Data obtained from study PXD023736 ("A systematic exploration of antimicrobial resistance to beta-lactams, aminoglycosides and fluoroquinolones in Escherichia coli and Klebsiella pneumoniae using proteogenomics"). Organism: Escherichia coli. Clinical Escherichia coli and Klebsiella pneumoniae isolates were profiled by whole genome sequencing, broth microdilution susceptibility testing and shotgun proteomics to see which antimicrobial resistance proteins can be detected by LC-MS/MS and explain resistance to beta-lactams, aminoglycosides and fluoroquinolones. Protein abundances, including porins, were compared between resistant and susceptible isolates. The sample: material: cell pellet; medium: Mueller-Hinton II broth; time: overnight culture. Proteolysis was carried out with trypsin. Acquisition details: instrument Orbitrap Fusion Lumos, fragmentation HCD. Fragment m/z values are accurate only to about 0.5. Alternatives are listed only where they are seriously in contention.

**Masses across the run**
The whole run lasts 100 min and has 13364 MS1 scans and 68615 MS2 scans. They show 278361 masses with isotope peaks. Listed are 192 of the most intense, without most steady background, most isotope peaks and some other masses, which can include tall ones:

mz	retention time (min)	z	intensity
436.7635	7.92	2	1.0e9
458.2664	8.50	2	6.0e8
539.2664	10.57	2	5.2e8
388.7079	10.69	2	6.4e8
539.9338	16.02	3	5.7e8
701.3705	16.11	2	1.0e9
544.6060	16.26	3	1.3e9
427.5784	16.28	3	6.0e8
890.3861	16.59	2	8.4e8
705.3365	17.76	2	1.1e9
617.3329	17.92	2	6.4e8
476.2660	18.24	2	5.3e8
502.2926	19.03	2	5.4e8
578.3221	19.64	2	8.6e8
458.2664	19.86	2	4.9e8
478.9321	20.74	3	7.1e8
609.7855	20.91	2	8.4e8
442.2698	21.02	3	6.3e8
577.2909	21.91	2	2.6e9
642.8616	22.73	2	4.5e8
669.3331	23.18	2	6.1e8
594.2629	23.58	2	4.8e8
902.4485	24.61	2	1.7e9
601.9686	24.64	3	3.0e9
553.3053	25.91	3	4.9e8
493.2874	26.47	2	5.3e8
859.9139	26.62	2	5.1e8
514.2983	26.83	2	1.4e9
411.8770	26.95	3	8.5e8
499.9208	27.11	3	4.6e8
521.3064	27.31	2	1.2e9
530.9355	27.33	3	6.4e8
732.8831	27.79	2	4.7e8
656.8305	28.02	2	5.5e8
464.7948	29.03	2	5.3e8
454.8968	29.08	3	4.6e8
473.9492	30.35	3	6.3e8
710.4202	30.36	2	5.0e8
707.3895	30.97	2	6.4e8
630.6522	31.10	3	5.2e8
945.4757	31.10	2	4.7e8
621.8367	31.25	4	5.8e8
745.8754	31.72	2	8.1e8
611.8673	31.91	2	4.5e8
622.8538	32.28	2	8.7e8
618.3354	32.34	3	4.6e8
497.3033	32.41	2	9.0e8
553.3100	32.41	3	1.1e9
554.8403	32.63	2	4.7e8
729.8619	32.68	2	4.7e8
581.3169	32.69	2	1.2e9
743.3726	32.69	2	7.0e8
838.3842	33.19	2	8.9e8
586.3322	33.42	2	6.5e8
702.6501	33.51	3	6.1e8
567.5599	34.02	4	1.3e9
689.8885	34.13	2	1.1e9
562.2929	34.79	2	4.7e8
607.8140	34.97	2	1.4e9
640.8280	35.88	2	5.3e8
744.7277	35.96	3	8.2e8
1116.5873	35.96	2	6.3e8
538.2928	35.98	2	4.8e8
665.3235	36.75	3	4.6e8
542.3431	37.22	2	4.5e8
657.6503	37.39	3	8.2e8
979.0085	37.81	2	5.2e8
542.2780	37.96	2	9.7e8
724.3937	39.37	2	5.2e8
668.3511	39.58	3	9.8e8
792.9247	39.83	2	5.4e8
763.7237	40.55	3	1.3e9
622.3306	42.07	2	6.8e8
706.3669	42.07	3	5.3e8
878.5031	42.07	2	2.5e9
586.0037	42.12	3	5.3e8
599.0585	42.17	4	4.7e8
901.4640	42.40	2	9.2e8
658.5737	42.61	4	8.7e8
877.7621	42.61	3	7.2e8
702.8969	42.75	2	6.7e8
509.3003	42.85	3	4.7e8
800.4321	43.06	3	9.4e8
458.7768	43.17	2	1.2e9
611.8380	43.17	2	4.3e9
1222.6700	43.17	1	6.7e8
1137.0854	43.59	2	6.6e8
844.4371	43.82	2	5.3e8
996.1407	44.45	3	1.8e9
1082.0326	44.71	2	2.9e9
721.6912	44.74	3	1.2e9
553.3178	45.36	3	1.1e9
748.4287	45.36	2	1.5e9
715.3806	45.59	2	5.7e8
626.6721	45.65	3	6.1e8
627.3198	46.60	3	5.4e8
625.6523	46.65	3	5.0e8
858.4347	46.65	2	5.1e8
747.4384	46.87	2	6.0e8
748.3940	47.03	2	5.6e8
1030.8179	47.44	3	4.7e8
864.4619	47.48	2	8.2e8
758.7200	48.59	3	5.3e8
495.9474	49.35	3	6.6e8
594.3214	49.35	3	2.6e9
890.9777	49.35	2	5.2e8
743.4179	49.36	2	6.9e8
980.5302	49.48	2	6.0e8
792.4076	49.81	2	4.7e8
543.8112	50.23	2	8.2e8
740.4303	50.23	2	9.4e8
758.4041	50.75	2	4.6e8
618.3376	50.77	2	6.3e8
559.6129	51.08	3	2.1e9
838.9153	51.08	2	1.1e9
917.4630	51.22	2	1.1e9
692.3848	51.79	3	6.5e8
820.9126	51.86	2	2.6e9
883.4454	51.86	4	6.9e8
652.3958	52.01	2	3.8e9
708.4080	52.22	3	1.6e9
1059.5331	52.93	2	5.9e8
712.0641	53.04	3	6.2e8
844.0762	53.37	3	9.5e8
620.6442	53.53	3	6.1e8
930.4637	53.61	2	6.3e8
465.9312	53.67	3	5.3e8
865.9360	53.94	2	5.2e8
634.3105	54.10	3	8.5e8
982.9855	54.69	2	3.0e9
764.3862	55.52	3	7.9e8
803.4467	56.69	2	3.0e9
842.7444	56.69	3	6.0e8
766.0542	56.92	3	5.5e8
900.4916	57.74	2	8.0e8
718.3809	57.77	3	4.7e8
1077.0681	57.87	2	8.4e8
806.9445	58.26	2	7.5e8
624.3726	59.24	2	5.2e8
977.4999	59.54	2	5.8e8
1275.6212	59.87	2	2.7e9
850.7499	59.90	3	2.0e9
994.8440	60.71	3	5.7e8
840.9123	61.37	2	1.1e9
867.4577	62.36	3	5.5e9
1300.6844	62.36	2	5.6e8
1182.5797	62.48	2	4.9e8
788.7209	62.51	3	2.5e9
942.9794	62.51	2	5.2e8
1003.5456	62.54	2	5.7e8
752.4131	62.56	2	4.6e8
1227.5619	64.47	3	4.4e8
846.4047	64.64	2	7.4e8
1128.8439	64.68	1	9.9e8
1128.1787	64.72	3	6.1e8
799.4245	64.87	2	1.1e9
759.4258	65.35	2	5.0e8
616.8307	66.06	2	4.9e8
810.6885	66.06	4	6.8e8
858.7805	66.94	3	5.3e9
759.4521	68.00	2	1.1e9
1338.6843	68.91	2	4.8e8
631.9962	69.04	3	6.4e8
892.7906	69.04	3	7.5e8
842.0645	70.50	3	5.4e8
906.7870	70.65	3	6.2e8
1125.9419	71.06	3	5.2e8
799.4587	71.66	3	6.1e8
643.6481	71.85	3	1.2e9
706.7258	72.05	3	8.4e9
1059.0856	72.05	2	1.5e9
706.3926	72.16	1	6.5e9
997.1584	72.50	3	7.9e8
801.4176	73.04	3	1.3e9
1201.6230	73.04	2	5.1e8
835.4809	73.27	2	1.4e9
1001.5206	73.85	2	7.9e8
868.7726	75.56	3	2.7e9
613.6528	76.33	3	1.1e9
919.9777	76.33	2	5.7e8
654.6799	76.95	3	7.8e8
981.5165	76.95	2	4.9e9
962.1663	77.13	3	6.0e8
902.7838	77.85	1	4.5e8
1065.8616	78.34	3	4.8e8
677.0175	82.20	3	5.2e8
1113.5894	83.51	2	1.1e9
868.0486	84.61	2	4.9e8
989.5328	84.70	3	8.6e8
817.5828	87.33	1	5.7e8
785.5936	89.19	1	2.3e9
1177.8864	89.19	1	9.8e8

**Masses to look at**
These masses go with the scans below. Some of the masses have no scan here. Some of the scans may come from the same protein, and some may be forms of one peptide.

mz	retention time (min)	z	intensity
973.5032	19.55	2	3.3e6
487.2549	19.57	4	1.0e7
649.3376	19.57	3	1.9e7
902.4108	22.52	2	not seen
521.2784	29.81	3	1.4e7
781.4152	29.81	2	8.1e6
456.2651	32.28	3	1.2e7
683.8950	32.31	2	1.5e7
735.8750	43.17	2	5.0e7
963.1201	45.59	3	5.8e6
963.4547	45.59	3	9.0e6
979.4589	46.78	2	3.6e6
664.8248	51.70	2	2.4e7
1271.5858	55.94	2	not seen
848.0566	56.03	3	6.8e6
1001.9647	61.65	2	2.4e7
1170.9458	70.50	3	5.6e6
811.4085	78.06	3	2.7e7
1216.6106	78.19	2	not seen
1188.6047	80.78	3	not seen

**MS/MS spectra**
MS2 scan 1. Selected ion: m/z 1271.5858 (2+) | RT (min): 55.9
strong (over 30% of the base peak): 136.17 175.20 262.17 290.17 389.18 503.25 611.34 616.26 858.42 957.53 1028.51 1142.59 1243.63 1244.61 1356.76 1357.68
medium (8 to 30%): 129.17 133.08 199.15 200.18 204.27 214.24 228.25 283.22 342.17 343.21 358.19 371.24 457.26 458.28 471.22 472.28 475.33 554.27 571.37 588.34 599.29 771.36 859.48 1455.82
Fragment ions:
- a1, 133.08
- y1, 175.20
- a2, 262.17
- b2, 290.17
- b3-H2O, 371.24
- b3, 389.18
- a4, 475.33
- b4, 503.25
- y4, 554.27
- a5, 588.34
- b5-NH3, 599.29
- y5, 611.34
- b5, 616.26
- y6, 771.36
- y7, 858.42
- y7 isotope, 859.48
- y8, 957.53
- y9, 1028.51
- y10, 1142.59
- y11, 1243.63
- y11 isotope, 1244.61
- y12, 1356.76
- y12 isotope, 1357.68
- y13, 1455.82
Best candidate: C[Carbamidomethyl]EVNINDQNVITNAVSC[Carbamidomethyl]GTMFR (confidence 90%)
Source protein: Hydrogenase-1 large chain (hyaB, P0ACD8)

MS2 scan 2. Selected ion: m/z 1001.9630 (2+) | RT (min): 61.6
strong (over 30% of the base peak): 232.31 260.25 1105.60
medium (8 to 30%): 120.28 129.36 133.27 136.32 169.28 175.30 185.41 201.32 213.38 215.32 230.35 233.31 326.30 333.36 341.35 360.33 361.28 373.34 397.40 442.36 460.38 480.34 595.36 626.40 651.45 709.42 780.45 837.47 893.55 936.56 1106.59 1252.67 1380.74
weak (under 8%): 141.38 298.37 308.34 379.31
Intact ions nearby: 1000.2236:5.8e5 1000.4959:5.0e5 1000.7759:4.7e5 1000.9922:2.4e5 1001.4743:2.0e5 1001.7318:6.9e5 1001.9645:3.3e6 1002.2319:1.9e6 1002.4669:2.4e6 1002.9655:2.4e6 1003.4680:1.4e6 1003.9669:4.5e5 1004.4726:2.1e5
Fragment ions:
- Imm-F, 120.28
- a1, 133.27
- Imm-Y, 136.32
- a2, 232.31
- b2, 260.25
- y3, 333.36
- b3, 373.34
- b4-H2O, 442.36
- b4, 460.38
- y4, 480.34
- y5, 595.36
- y6, 709.42
- y7, 780.45
- y8, 893.55
- y10, 1105.60
- y10 isotope, 1106.59
- y11, 1252.67
- y13, 1380.74
Best candidate: C[Carbamidomethyl]VLSYGAFPDIANDFGEK (confidence 99%)
Source protein: Hydrogenase-1 large chain (hyaB, P0ACD8)

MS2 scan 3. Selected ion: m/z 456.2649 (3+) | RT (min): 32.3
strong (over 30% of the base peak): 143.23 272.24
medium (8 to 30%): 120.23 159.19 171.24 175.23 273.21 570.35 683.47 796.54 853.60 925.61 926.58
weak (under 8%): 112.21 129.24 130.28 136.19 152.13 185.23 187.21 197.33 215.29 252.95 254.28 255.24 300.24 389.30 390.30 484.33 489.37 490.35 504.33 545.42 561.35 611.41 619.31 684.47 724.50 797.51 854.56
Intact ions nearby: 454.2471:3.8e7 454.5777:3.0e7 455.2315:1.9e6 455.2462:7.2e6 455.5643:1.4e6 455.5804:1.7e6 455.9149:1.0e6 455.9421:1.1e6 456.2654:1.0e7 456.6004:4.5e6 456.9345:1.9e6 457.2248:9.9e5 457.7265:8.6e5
Fragment ions:
- a2, 143.23
- b2, 171.24
- y1, 175.23
- y2-H2O, 254.28
- y2-NH3, 255.24
- y2 or a3, 272.24
- b3, 300.24
Best candidate: GLEIILQGRDPR (confidence 90%)
Source protein: Hydrogenase-1 large chain (hyaB, P0ACD8)

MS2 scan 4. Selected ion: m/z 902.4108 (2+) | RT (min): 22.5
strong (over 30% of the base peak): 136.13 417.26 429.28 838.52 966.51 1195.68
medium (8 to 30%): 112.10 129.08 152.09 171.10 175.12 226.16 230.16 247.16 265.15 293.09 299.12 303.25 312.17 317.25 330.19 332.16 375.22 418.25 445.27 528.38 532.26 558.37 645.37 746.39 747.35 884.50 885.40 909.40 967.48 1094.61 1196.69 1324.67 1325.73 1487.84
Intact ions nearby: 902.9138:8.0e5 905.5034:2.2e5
Fragment ions:
- Imm-Y, 136.13
- b2-H2O, 171.10
- y1, 175.12
- b3-H2O, 299.12
- y3, 303.25
- b3, 317.25
- y4, 417.26
- y5, 532.26
- y6, 645.37
- y7, 746.39
- y7 isotope, 747.35
- b7, 838.52
- y8, 909.40
- y9, 966.51
- y9 isotope, 967.48
- y10, 1094.61
- y11, 1195.68
- y11 isotope, 1196.69
- y12, 1324.67
- y12 isotope, 1325.73
- y13, 1487.84
Best candidate: STQYETQGYTIN[Deamidated]NAGR (confidence 55%) or STQYETQGYTINN[Deamidated]AGR (confidence 45%)
Localization is not certain.
Source protein: Hydrogenase-1 large chain (hyaB, P0ACD8)

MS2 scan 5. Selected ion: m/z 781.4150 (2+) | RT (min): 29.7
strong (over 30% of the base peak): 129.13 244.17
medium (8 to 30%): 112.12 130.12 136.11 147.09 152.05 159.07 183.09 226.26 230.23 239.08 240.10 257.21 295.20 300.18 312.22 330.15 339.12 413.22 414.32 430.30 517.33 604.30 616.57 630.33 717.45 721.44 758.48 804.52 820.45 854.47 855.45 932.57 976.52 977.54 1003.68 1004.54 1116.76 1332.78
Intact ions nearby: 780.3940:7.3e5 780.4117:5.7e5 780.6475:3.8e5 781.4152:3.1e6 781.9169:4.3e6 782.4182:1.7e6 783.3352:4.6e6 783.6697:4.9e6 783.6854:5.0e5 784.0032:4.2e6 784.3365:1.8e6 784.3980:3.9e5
Fragment ions:
- y1-H2O, 129.13
- y1, 147.09
- Imm-W, 159.07
- y2-H2O, 226.26
- b2, 230.23
- y2, 244.17
- b3-NH3, 300.18
- y3-NH3, 413.22
- y3, 430.30
- y4, 517.33
- y5, 604.30
- b6, 630.33
- y6, 717.45
- b7, 758.48
- y7, 804.52
- y8, 932.57
- y9, 1003.68
- y9 isotope, 1004.54
- y10, 1116.76
- y12, 1332.78
Best candidate: KTSELAQSLSSWPK (confidence 99%)
Source protein: Hydrogenase-1 large chain (hyaB, P0ACD8)

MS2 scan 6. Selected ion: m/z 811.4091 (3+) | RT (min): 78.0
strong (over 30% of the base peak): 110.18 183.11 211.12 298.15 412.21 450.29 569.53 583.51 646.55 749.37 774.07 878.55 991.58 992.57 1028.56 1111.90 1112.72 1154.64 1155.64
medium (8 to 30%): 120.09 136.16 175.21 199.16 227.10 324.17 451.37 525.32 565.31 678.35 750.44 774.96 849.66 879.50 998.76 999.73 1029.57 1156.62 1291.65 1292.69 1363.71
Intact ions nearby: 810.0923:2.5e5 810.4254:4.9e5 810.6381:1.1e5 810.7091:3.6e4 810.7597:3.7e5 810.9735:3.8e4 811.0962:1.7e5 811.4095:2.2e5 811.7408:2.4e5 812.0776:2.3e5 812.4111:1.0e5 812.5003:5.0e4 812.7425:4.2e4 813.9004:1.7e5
Fragment ions:
- Imm-H, 110.18
- Imm-F, 120.09
- Imm-Y, 136.16
- y1, 175.21
- a2, 183.11
- b2, 211.12
- y3, 450.29
- y3 isotope, 451.37
- y4, 565.31
- y10++, 646.55
- y5, 678.35
- y6, 749.37
- y6 isotope, 750.44
- y20+++, 774.07
- y14++, 849.66
- y7, 878.55
- y7 isotope, 879.50
- y8, 991.58
- y8 isotope, 992.57
- y17++, 998.76
- y19++, 1111.90
- y9, 1154.64
- y9 isotope, 1155.64
- y10, 1291.65
Best candidate: LPPEANLMGFAHYLEALDFQR (confidence 99%)
Source protein: Hydrogenase-1 large chain (hyaB, P0ACD8)

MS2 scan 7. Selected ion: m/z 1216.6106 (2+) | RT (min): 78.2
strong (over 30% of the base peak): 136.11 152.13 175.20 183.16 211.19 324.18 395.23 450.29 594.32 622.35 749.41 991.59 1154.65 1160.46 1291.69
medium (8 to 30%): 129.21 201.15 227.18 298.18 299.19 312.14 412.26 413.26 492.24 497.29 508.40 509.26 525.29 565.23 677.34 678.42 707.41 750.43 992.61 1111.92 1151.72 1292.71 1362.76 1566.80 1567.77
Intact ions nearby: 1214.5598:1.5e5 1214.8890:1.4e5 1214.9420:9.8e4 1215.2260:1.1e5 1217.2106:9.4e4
Same neutral mass as scan 6, in a different charge state and at about the same time. Shared peaks include that scan's y3, y4, y5, y6, y8, y9, y10 and y19++.
Fragment ions:
- Imm-Y, 136.11
- y1, 175.20
- a2, 183.16
- b2, 211.19
- y3, 450.29
- b5, 508.40
- y4, 565.23
- a6, 594.32
- b6, 622.35
- y5, 678.42
- a7, 707.41
- y6, 749.41
- y6 isotope, 750.43
- y8, 991.59
- y8 isotope, 992.61
- y19++, 1111.92
- y9, 1154.65
- y20++, 1160.46
- y10, 1291.69
- y10 isotope, 1292.71
- y11, 1362.76
- y13, 1566.80
- y13 isotope, 1567.77
Best candidate: LPPEANLMGFAHYLEALDFQR (confidence 99%)
Source protein: Hydrogenase-1 large chain (hyaB, P0ACD8)

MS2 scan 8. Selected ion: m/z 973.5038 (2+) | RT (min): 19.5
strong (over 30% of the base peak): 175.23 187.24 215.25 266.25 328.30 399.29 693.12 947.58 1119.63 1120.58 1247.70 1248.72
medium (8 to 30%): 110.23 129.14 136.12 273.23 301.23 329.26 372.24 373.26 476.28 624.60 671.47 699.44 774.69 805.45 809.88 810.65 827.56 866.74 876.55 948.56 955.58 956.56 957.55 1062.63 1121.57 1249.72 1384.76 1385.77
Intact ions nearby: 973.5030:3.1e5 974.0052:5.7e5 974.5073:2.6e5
Fragment ions:
- Imm-H, 110.23
- Imm-Y, 136.12
- y1, 175.23
- a2, 187.24
- b2, 215.25
- y2-NH3, 273.23
- b3, 328.30
- y3-NH3, 372.24
- b4, 399.29
- y4, 476.28
- y12++, 624.60
- a6, 671.47
- y13++, 693.12
- b6, 699.44
- y14++, 774.69
- y7, 805.45
- y15++, 809.88
- b7, 827.56
- y16++, 866.74
- y8, 876.55
- y9, 947.58
- y9 isotope, 948.56
- y10, 1062.63
- y11, 1119.63
- y11 isotope, 1120.58
- y12, 1247.70
- y12 isotope, 1248.72
- y13, 1384.76
- y13 isotope, 1385.77
Best candidate: TLIAYHKGDAATVESVDR (confidence 99%)
Source protein: Hydrogenase-1 large chain (hyaB, P0ACD8)

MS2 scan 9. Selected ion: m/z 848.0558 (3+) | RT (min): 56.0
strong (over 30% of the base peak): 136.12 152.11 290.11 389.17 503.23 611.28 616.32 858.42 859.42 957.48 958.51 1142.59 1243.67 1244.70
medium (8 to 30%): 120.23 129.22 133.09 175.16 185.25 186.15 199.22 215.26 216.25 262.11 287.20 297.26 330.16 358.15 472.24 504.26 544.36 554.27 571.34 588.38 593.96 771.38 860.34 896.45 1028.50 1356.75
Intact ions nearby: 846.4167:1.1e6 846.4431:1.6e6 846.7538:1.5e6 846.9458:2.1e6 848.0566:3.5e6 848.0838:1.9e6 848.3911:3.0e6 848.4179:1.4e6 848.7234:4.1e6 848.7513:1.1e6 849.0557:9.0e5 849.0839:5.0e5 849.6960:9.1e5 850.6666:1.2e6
Same neutral mass as scan 1, at another charge and at about the same time. Recurring here: that scan's y5, y6, y7, y8, y9, y10, y11 and y12.
Fragment ions:
- Imm-F, 120.23
- a1, 133.09
- y1, 175.16
- a2, 262.11
- b2, 290.11
- b3, 389.17
- b4, 503.23
- b9++, 544.36
- y4, 554.27
- a5, 588.38
- b10++, 593.96
- y5, 611.28
- b5, 616.32
- y6, 771.38
- y7, 858.42
- y7 isotope, 859.42
- y8, 957.48
- y8 isotope, 958.51
- y9, 1028.50
- y10, 1142.59
- y11, 1243.67
- y11 isotope, 1244.70
- y12, 1356.75
Best candidate: C[Carbamidomethyl]EVNINDQNVITNAVSC[Carbamidomethyl]GTMFR (confidence 99%)
Source protein: Hydrogenase-1 large chain (hyaB, P0ACD8)

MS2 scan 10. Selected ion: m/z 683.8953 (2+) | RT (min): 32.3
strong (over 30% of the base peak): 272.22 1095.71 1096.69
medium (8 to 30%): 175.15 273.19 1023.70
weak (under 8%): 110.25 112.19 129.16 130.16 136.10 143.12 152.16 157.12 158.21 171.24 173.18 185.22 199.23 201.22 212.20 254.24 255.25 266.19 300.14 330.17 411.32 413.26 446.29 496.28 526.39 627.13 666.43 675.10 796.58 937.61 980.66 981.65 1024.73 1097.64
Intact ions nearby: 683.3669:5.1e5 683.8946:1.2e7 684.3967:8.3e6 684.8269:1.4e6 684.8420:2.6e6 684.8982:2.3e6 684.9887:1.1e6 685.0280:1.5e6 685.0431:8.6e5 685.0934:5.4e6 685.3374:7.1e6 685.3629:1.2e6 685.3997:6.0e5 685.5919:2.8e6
Same neutral mass as scan 3, in a different charge state and at about the same time. Recurring here: that scan's b2, b3 and y1.
Fragment ions:
- a2, 143.12
- y1-H2O, 157.12
- b2, 171.24
- y1, 175.15
- y2-H2O, 254.24
- y2-NH3, 255.25
- y2 or a3, 272.22
- b3, 300.14
- b4, 413.26
- b5, 526.39
- prec-H2O++, 675.10
- a8, 796.58
- b9, 980.66
- b9 isotope, 981.65
- b10, 1095.71
- b10 isotope, 1096.69
Best candidate: GLEIILQGRDPR (confidence 99%)
Source protein: Hydrogenase-1 large chain (hyaB, P0ACD8)

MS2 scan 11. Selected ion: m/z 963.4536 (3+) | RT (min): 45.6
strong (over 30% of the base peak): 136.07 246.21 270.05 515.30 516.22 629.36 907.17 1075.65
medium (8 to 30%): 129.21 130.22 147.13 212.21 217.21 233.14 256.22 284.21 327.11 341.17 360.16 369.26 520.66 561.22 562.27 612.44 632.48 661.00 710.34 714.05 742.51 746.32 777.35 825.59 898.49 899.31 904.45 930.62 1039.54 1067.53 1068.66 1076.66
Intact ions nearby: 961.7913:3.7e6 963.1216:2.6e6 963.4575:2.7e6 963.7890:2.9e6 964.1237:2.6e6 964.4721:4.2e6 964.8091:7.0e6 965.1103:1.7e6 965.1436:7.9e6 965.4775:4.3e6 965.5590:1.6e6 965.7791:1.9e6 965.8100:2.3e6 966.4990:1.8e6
Fragment ions:
- y1-H2O, 129.21
- Imm-Y, 136.07
- y1, 147.13
- a2, 233.14
- y2, 246.21
- y5, 515.30
- y5 isotope, 516.22
- y6, 629.36
- b12++, 714.05
- b13++, 742.51
- b16++, 907.17
- a9 or b18-H2O++, 1039.54
- b9, 1067.53
- y9, 1075.65
- y9 isotope, 1076.66
Best candidate: YPNDQVGRHPFDGITDPWYNPGDVK isolated at M+1 (confidence 90%)
Source protein: Hydrogenase-1 large chain (hyaB, P0ACD8)

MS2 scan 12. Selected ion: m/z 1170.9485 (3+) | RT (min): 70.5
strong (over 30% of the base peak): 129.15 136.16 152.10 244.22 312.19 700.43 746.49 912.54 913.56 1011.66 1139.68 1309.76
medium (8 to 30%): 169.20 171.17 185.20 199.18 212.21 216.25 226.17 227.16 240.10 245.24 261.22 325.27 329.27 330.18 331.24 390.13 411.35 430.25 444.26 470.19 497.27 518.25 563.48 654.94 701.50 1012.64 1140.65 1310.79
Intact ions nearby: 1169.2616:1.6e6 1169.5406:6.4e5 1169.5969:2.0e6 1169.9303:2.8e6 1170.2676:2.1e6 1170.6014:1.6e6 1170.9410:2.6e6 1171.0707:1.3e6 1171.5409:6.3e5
Fragment ions:
- Imm-Y, 136.16
- b4, 430.25
- y4-H2O or y9-H2O++, 497.27
- y6, 700.43
- y6 isotope, 701.50
- y8, 912.54
- y8 isotope, 913.56
- y9, 1011.66
- y9 isotope, 1012.64
- y10, 1139.68
- y10 isotope, 1140.65
- y12, 1309.76
- y12 isotope, 1310.79
Best candidate: IC[Carbamidomethyl]GVC[Carbamidomethyl]TGVHALASVYAIEDAIGIKVPDNANIIR isolated at M+1 (confidence 60%)
Source protein: Hydrogenase-1 large chain (hyaB, P0ACD8), if the peptide is right

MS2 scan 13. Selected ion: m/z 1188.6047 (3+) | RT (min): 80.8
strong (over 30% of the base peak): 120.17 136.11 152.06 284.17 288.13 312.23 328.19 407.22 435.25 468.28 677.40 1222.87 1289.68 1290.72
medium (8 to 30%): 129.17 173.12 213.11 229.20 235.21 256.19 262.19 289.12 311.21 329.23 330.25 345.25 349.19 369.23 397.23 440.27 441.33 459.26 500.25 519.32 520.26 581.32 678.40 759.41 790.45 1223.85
Fragment ions:
- Imm-F, 120.17
- y1-H2O, 129.17
- b2, 173.12
- y2, 262.19
- b3, 288.13
- y3, 349.19
- a4, 407.22
- b4, 435.25
- y5, 519.32
- y7, 677.40
- y7 isotope, 678.40
- b7-NH3, 759.41
- y8, 790.45
- y23++, 1222.87
- y12, 1289.68
- y12 isotope, 1290.72
Best candidate: TADFINNVMIPDALAIGQFNKPWSEIGTGLSDK isolated at M+1 (confidence 85%)
Source protein: Hydrogenase-1 large chain (hyaB, P0ACD8)

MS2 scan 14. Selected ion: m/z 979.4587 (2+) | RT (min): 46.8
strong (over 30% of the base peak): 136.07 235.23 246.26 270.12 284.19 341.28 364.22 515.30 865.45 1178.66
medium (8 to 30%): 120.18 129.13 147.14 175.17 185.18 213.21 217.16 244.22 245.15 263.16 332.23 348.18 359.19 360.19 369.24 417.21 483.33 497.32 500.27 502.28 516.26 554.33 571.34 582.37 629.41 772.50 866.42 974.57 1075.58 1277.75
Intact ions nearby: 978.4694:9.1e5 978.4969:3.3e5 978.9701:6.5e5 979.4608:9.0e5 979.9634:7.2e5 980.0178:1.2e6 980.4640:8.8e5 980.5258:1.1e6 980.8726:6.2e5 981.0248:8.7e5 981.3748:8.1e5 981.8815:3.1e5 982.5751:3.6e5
Fragment ions:
- Imm-F, 120.18
- y1-H2O, 129.13
- Imm-Y, 136.07
- y1, 147.14
- b2-H2O, 217.16
- b2, 235.23
- y2, 246.26
- b3-H2O, 364.22
- b4 or y5-H2O, 497.32
- y5, 515.30
- y5 isotope, 516.26
- b5, 554.33
- y6, 629.41
- b8-H2O, 865.45
- b8-H2O isotope, 866.42
- y9, 1075.58
Best candidate: HPFDGITDPWYNPGDVK (confidence 99%)
Source protein: Hydrogenase-1 large chain (hyaB, P0ACD8)

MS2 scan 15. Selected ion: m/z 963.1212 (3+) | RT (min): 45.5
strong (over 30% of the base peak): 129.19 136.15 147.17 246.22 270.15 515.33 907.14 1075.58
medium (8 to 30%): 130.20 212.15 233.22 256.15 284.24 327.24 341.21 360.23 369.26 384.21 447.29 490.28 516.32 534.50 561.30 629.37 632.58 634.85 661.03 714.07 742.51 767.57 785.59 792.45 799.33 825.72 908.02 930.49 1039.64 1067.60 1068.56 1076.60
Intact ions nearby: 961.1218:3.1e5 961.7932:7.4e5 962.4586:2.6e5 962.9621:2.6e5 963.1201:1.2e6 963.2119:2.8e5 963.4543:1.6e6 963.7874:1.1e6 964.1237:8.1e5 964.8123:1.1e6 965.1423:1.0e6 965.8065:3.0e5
Relative to scan 14, the neutral mass is about 929.44 Da heavier. The peaks in common include scan 14's y1, y2, y5, y6 and y9.
Fragment ions:
- y1-H2O, 129.19
- Imm-Y, 136.15
- y1, 147.17
- a2, 233.22
- y2, 246.22
- b4, 490.28
- y5, 515.33
- y5 isotope, 516.32
- b9++, 534.50
- y6, 629.37
- b12++, 714.07
- b13++, 742.51
- y7, 792.45
- b14++, 799.33
- b16++, 907.14
- b8, 930.49
- b18-H2O++ or a9, 1039.64
- b9, 1067.60
- b9 isotope, 1068.56
- y9, 1075.58
- y9 isotope, 1076.60
Best candidate: YPNDQVGRHPFDGITDPWYNPGDVK (confidence 99%)
Source protein: Hydrogenase-1 large chain (hyaB, P0ACD8)

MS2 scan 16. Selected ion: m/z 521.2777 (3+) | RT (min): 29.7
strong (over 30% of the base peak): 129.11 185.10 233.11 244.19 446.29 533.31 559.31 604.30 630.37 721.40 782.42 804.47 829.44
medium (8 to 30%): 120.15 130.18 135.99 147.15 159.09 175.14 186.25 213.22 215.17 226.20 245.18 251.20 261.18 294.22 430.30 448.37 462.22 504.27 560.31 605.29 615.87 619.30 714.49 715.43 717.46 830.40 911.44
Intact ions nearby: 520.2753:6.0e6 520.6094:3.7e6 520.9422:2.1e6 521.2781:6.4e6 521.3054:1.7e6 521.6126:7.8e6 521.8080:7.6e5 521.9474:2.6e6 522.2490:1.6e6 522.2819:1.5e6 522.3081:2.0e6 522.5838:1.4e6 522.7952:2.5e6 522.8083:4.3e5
Same neutral mass as scan 5, at another charge and at about the same time. Shared peaks include scan 5's b6, y1, y2, y3, y5, y6 and y7.
Fragment ions:
- y1-H2O, 129.11
- y1, 147.15
- Imm-W, 159.09
- b2-NH3, 213.22
- y2-H2O, 226.20
- y2, 244.19
- y3, 430.30
- b4, 446.29
- b5, 559.31
- b5 isotope, 560.31
- y5, 604.30
- y5 isotope, 605.29
- b6, 630.37
- y6, 717.46
- y7, 804.47
Best candidate: KTSELAQSLSSWPK (confidence 99%)
Source protein: Hydrogenase-1 large chain (hyaB, P0ACD8)

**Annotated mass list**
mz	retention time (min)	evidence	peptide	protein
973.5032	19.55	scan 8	TLIAYHKGDAATVESVDR	hyaB
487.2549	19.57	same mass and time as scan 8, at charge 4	TLIAYHKGDAATVESVDR	hyaB
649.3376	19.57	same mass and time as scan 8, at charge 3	TLIAYHKGDAATVESVDR	hyaB
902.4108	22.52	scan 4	STQYETQGYTIN[Deamidated]NAGR (site uncertain)	hyaB
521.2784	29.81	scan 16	KTSELAQSLSSWPK	hyaB
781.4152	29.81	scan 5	KTSELAQSLSSWPK	hyaB
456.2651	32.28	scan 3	GLEIILQGRDPR	hyaB
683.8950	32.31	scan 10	GLEIILQGRDPR	hyaB
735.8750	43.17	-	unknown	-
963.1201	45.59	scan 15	YPNDQVGRHPFDGITDPWYNPGDVK	hyaB
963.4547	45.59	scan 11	YPNDQVGRHPFDGITDPWYNPGDVK isolated at M+1	hyaB
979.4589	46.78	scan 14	HPFDGITDPWYNPGDVK	hyaB
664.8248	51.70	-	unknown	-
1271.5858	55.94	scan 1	C[Carbamidomethyl]EVNINDQNVITNAVSC[Carbamidomethyl]GTMFR	hyaB
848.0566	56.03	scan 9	C[Carbamidomethyl]EVNINDQNVITNAVSC[Carbamidomethyl]GTMFR	hyaB
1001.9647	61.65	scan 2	C[Carbamidomethyl]VLSYGAFPDIANDFGEK	hyaB
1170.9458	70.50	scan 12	IC[Carbamidomethyl]GVC[Carbamidomethyl]TGVHALASVYAIEDAIGIKVPDNANIIR isolated at M+1 (uncertain)	hyaB, if the peptide is right
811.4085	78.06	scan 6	LPPEANLMGFAHYLEALDFQR	hyaB
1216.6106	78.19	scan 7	LPPEANLMGFAHYLEALDFQR	hyaB
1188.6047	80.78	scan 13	TADFINNVMIPDALAIGQFNKPWSEIGTGLSDK isolated at M+1	hyaB

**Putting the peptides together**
- Scans 1, 2, 3, 4, 5, 6, 7, 8, 9, 10, 11, 13, 14, 15 and 16: 10 peptides of Hydrogenase-1 large chain (hyaB, P0ACD8). These scans cover residues 2-17, 33-66, 144-157, 194-214, 267-317, 356-380 and 416-433 of its 597 residues. Scan 12 may belong here too.